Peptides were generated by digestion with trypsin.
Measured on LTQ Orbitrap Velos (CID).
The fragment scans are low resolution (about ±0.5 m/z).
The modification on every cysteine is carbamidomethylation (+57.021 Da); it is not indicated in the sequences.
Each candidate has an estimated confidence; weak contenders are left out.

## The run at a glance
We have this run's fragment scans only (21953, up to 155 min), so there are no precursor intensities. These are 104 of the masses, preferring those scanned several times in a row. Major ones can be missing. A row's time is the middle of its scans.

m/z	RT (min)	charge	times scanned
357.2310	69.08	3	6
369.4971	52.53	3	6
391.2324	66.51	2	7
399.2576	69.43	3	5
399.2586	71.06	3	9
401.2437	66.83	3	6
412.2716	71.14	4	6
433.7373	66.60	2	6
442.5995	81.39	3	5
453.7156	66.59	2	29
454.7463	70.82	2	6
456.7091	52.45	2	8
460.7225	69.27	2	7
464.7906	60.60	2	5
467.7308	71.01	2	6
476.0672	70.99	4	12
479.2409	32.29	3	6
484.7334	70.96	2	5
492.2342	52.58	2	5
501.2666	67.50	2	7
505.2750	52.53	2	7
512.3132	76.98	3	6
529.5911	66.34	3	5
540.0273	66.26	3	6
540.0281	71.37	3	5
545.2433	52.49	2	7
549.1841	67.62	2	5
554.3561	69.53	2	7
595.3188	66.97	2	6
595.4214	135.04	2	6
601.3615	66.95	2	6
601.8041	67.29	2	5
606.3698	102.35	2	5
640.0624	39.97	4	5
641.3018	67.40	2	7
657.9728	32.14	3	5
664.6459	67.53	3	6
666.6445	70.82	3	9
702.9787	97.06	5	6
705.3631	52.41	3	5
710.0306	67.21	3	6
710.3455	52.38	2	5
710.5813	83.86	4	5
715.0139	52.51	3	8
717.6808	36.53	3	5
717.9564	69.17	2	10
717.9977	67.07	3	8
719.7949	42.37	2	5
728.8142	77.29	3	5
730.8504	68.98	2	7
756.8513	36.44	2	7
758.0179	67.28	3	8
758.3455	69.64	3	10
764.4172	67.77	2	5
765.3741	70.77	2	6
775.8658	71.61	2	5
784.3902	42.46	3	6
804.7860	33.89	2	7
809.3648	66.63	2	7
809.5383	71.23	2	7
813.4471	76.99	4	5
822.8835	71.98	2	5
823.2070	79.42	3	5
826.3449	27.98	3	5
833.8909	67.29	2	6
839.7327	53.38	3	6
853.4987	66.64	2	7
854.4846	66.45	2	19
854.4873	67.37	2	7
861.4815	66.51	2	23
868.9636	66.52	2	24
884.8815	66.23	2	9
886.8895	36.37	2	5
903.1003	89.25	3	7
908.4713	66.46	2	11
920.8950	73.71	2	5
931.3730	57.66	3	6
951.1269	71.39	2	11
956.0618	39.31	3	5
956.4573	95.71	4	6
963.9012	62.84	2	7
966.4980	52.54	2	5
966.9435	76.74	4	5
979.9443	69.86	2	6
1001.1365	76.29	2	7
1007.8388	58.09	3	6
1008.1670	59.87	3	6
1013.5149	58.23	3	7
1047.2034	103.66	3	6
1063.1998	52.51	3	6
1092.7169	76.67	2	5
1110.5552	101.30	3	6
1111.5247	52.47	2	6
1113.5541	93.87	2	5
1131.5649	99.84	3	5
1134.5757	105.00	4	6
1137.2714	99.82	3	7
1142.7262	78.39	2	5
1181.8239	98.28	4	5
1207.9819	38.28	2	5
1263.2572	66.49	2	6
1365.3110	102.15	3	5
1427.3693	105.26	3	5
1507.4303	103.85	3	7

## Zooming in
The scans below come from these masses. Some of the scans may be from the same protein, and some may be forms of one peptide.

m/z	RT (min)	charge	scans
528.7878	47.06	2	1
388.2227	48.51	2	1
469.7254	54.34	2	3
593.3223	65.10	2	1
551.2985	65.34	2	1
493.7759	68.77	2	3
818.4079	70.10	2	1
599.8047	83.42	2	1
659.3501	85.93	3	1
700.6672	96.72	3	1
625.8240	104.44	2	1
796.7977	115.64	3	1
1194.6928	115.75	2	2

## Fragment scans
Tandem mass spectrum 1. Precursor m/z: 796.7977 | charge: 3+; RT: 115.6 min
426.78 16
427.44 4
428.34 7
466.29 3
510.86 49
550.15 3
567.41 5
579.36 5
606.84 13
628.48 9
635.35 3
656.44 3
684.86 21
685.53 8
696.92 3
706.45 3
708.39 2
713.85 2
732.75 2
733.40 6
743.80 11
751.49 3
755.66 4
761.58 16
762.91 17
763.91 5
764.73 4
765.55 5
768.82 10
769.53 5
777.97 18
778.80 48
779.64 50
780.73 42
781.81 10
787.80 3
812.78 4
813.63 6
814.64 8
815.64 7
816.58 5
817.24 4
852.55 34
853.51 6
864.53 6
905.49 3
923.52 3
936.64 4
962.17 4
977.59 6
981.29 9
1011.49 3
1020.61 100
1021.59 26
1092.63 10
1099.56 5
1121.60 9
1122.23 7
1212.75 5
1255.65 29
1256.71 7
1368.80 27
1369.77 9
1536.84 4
Ranked matches:
* GVPLVLDAVIDYLPAPVDIPAIK [0.99]
What each peak is: y4 = 428.34 | y6 = 656.44 | y8 = 852.55 | y8^2 = 426.78 | y9 = 923.52 | y10 = 1020.61 | y10^2 = 510.86 | y11^2 = 567.41 | y13^2 = 706.45 | y14^2 = 762.91 | y18^2 = 962.17 | y19^2 = 1011.49 | b5 = 466.29 | b6 = 579.36 | b8 = 765.55 | b9 = 864.53 | b10 = 977.59 | b11 = 1092.63 | b12 = 1255.65 | b12^2 = 628.48 | b13 = 1368.80 | b13^2 = 684.86 | b14^2 = 733.40 | b15 = 1536.84 | b15^2 = 768.82 | b19^2 = 981.29 | b22^2 = 1121.60 | y8 M+1 = 853.51 | y10 M+1 = 1021.59 | b12 M+1 = 1256.71 | b13 M+1 = 1369.77

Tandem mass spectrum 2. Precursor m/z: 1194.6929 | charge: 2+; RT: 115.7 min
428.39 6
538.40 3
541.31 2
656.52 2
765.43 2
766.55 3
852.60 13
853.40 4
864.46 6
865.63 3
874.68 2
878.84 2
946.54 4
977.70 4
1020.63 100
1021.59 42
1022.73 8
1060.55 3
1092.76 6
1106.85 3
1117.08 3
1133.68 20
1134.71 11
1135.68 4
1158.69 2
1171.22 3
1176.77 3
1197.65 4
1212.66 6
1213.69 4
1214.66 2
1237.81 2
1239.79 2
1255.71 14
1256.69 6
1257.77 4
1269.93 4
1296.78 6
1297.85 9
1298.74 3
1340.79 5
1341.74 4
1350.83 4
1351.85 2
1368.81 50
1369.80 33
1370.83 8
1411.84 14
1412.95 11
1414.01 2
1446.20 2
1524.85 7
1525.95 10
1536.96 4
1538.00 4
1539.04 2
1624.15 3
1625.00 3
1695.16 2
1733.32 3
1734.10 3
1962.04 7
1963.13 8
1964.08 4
The same neutral mass as scan 1, at another charge and at about the same time. Recurring here: scan 1's b11, b12, b13, b15, y4, y6, y8 and y10.
Ranked matches:
* GVPLVLDAVIDYLPAPVDIPAIK [0.99]
What each peak is: y4 = 428.39 | y5 = 541.31 | y6 = 656.52 | y8 = 852.60 | y10 = 1020.63 | y11 = 1133.68 | y12 = 1296.78 | y13 = 1411.84 | y14 = 1524.85 | b8 = 765.43 | b9 = 864.46 | b10 = 977.70 | b11 = 1092.76 | b12 = 1255.71 | b13 = 1368.81 | b15 = 1536.96 | b12-H2O = 1237.81 | b13-H2O = 1350.83 | a13 = 1340.79 | b9 M+1 = 865.63 | y10 M+1 = 1021.59 | y11 M+1 = 1134.71 | b12 M+1 = 1256.69 | b13-H2O M+1 = 1351.85 | b13 M+1 = 1369.80 | y13 M+1 = 1412.95 | b15 M+1 = 1538.00

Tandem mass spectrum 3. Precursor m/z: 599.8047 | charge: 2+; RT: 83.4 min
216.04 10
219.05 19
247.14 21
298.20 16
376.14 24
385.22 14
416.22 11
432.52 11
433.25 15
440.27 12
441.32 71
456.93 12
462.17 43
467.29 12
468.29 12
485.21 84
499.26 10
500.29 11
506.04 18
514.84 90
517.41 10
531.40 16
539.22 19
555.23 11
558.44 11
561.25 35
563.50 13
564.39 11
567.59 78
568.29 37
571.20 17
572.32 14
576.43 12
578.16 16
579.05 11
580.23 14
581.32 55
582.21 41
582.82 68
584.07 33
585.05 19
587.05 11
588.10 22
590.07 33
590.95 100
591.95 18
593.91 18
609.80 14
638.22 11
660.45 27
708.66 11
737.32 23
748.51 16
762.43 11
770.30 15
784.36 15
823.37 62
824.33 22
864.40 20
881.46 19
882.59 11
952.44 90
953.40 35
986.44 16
Ranked matches:
* M[+15.9949]VEYVVSLDK [0.99]
What each peak is: y4 = 462.17 | y5 = 561.25 | y6 = 660.45 | y7 = 823.37 | y8 = 952.44 | b2 = 247.14 | b3 = 376.14 | b4 = 539.22 | b5 = 638.22 | b6 = 737.32 | a2 = 219.05 | prec-H2O^2 = 590.95 | y8 M+1 = 953.40

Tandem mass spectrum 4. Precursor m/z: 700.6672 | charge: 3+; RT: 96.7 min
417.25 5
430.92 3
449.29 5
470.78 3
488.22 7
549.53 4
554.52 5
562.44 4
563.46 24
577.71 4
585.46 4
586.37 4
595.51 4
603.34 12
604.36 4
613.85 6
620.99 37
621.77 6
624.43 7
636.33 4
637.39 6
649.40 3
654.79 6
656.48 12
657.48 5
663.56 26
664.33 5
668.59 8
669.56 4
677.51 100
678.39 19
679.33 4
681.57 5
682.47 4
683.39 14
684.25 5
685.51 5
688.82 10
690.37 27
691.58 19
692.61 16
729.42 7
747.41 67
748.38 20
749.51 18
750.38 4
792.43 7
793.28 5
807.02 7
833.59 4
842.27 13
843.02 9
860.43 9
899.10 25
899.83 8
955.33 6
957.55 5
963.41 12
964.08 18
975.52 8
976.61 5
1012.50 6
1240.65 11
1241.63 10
Ranked matches:
* DDRYE[+14.0157]VYGLDIGSDAIER [0.45]
* DDR[+14.0157]YEVYGLDIGSDAIER [0.15]
* D[+14.0157]DRYEVYGLDIGSDAIER [0.10]
* DD[+14.0157]RYEVYGLDIGSDAIER [0.10]
Positional isomers that this scan does not fully resolve.
What each peak is for the first candidate: y3 = 417.25 | y5 = 603.34 | y6 = 690.37 | y7 = 747.41 | y8 = 860.43 | y9 = 975.52 | y12^2 = 654.79 | b6 = 792.43 | b8 = 1012.50 | b9^2 = 563.46 | b10 = 1240.65 | b10^2 = 620.99 | b11^2 = 677.51 | b14^2 = 807.02 | b15^2 = 842.27 | b16^2 = 899.10 | b17^2 = 963.41 | y7-H2O = 729.42 | y5 M+1 = 604.36 | y7 M+1 = 748.38 | y9 M+1 = 976.61 | b10 M+1 = 1241.63

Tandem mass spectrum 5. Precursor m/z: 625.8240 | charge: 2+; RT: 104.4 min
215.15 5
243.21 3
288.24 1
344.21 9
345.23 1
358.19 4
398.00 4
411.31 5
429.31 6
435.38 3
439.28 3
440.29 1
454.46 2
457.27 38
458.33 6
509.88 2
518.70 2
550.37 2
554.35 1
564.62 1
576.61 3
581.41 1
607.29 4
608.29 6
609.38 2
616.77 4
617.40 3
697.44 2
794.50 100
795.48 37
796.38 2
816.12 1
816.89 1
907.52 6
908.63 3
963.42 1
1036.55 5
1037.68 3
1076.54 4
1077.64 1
Ranked matches:
* VDELPFDFVR[+14.0157] [0.75]
What each peak is: y2 = 288.24 | y3 = 435.38 | y4 = 550.37 | y5 = 697.44 | y6 = 794.50 | y6^2 = 398.00 | y7 = 907.52 | y8 = 1036.55 | b2 = 215.15 | b3 = 344.21 | b4 = 457.27 | b5 = 554.35 | y8-H2O^2 = 509.88 | b4-H2O = 439.28 | a4 = 429.31 | prec-H2O^2 = 616.77 | b4-H2O M+1 = 440.29 | b4 M+1 = 458.33 | y6 M+1 = 795.48 | y7 M+1 = 908.63 | y8 M+1 = 1037.68

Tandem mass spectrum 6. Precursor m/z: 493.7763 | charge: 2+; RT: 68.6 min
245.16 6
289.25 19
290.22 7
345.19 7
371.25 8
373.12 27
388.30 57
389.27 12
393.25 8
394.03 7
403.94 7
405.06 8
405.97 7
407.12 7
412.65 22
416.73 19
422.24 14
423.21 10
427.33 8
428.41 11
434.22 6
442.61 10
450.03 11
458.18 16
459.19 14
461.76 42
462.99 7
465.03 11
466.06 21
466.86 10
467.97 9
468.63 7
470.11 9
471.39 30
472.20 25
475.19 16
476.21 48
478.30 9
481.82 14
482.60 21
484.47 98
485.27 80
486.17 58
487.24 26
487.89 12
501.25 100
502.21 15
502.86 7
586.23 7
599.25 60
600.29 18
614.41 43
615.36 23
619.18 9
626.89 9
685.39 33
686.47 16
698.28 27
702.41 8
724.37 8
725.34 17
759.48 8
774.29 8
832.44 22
Ranked matches:
* GPM[+15.9949]ALLVNR [0.99]
What each peak is: y2 = 289.25 | y3 = 388.30 | y4 = 501.25 | y5 = 614.41 | y6 = 685.39 | y7 = 832.44 | y7^2 = 416.73 | b4 = 373.12 | b6 = 599.25 | b7 = 698.28 | y3-NH3 = 371.25 | a4 = 345.19 | a5 = 458.18 | prec-H2O^2 = 484.47 | y3 M+1 = 389.27 | y4 M+1 = 502.21 | b6 M+1 = 600.29 | y5 M+1 = 615.36 | y6 M+1 = 686.47

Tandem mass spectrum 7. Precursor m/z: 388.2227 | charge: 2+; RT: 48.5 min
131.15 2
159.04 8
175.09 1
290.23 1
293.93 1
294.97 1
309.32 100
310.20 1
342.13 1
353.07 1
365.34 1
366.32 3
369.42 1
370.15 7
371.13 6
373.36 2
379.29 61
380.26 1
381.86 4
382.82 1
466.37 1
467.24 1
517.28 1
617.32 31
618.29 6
Ranked matches:
* GTPILM[+15.9949]K [0.90]
What each peak is: y5 = 617.32 | y5^2 = 309.32 | b2 = 159.04 | prec-H2O^2 = 379.29 | y5 M+1 = 618.29

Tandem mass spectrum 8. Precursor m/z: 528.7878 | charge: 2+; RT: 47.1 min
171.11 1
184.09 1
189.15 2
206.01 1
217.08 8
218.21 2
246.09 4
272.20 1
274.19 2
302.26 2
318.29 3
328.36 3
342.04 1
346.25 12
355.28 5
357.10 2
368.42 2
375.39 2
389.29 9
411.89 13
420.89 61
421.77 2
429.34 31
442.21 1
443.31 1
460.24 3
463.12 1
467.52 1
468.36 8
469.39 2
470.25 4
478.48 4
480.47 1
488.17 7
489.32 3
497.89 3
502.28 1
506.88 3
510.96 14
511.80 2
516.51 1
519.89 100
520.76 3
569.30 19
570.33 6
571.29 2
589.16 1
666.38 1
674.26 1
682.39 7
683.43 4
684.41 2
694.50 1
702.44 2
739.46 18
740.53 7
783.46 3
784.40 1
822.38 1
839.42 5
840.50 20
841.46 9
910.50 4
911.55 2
Ranked matches: no reliable match

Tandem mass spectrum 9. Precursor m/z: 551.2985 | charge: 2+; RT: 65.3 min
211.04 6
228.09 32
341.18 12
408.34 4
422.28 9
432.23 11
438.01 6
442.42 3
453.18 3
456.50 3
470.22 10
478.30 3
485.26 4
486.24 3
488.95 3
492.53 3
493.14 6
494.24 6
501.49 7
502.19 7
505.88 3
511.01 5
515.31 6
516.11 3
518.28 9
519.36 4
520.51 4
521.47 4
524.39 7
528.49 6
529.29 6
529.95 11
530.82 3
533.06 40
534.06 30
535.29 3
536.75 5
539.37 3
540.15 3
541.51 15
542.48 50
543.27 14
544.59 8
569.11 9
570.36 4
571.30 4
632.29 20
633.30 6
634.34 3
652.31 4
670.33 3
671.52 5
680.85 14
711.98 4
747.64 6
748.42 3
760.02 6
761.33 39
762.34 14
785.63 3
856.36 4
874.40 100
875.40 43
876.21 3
Ranked matches:
* VQLEVSEAAR [0.99]
What each peak is: y5 = 533.06 | y6 = 632.29 | y7 = 761.33 | y8 = 874.40 | b2 = 228.09 | b3 = 341.18 | b4 = 470.22 | b2-NH3 = 211.04 | b4-NH3 = 453.18 | prec-H2O^2 = 542.48 | y6 M+1 = 633.30 | y7 M+1 = 762.34 | y8 M+1 = 875.40

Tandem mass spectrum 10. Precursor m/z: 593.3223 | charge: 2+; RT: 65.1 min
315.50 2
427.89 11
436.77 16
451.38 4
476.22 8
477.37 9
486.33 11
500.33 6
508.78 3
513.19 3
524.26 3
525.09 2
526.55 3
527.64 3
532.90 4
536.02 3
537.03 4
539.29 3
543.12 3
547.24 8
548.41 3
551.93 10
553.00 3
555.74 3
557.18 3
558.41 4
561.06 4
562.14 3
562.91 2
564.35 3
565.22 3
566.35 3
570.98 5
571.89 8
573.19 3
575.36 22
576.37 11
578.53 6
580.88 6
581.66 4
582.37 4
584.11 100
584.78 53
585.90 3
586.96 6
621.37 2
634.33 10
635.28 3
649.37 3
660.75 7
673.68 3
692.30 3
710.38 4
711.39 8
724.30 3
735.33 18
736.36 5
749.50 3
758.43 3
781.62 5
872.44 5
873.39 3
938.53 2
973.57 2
Ranked matches:
* LTVHTSAPFGR [0.99]
What each peak is: y4 = 476.22 | y5 = 547.24 | y6 = 634.33 | y7 = 735.33 | y8 = 872.44 | y8^2 = 436.77 | y9^2 = 486.33 | b7 = 710.38 | y8-H2O^2 = 427.89 | y9-H2O^2 = 477.37 | b6-H2O = 621.37 | b7-H2O = 692.30 | prec-H2O^2 = 584.11 | y5 M+1 = 548.41 | y6 M+1 = 635.28 | y7 M+1 = 736.36 | y8 M+1 = 873.39

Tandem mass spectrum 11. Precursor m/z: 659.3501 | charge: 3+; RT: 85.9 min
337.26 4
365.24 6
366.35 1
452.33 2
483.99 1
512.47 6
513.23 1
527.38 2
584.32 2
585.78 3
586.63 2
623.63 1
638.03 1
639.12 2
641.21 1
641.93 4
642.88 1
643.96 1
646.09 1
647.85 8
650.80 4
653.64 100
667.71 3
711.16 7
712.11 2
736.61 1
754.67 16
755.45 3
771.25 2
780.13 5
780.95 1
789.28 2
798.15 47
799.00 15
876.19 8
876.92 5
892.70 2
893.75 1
Ranked matches:
* QPGVSSSYFGPGASRPIIR [0.90]
What each peak is: y10^2 = 512.47 | y11^2 = 585.78 | y12^2 = 667.71 | y13^2 = 711.16 | y14^2 = 754.67 | y15^2 = 798.15 | y17^2 = 876.19 | b4-NH3 = 365.24 | b5-NH3 = 452.33 | prec-H2O^3 = 653.64 | b4-NH3 M+1 = 366.35

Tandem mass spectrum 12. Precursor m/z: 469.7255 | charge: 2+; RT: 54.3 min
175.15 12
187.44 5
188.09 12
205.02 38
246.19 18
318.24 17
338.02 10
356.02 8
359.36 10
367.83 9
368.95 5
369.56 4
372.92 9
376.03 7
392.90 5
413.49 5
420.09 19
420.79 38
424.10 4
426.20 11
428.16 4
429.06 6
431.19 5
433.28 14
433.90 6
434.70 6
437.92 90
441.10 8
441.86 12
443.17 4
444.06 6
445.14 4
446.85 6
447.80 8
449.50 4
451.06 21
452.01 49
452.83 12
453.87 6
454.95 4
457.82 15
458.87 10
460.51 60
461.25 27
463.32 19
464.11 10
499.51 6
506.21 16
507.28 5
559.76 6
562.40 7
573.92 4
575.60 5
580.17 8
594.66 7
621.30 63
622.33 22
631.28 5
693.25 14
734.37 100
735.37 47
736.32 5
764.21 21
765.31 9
Ranked matches:
* GM[+15.9949]LDM[+15.9949]IAR [0.99]
What each peak is: y1 = 175.15 | y2 = 246.19 | y3 = 359.36 | y4 = 506.21 | y5 = 621.30 | y6 = 734.37 | y6^2 = 367.83 | b2 = 205.02 | b3 = 318.24 | b4 = 433.28 | b5 = 580.17 | b6 = 693.25 | b7 = 764.21 | prec-H2O^2 = 460.51 | y4 M+1 = 507.28 | y5 M+1 = 622.33 | y6 M+1 = 735.37 | b7 M+1 = 765.31

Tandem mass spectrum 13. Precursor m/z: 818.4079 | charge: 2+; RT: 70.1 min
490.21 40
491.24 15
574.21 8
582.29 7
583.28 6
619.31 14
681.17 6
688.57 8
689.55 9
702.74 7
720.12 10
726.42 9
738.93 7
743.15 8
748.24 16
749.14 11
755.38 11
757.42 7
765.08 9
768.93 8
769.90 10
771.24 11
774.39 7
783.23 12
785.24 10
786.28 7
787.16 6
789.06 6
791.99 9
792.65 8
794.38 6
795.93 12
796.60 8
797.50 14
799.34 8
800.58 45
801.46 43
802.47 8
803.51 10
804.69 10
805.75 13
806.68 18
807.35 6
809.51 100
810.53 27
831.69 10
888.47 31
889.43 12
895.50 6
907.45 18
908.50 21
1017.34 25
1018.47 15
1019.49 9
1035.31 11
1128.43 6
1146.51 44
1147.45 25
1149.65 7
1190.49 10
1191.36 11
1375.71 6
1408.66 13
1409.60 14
Ranked matches:
* ARFDEESNLQLASR [0.99]
What each peak is: y7 = 801.46 | y8 = 888.47 | y10 = 1146.51 | y12 = 1408.66 | b4 = 490.21 | b5 = 619.31 | b6 = 748.24 | b10 = 1190.49 | y10-H2O = 1128.43 | a7 = 807.35 | prec-H2O^2 = 809.51 | b4 M+1 = 491.24 | y7 M+1 = 802.47 | y8 M+1 = 889.43 | y10 M+1 = 1147.45 | y12 M+1 = 1409.60

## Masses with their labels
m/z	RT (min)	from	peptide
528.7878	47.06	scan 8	unlabelled
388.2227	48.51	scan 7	GTPILM[+15.9949]K
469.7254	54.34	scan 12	GM[+15.9949]LDM[+15.9949]IAR
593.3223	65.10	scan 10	LTVHTSAPFGR
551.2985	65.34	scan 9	VQLEVSEAAR
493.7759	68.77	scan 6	GPM[+15.9949]ALLVNR
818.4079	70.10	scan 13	ARFDEESNLQLASR
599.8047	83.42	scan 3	M[+15.9949]VEYVVSLDK
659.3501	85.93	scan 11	QPGVSSSYFGPGASRPIIR
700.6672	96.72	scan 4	DDRYE[+14.0157]VYGLDIGSDAIER (site uncertain)
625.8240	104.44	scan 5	VDELPFDFVR[+14.0157] (uncertain)
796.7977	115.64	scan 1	GVPLVLDAVIDYLPAPVDIPAIK
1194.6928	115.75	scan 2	GVPLVLDAVIDYLPAPVDIPAIK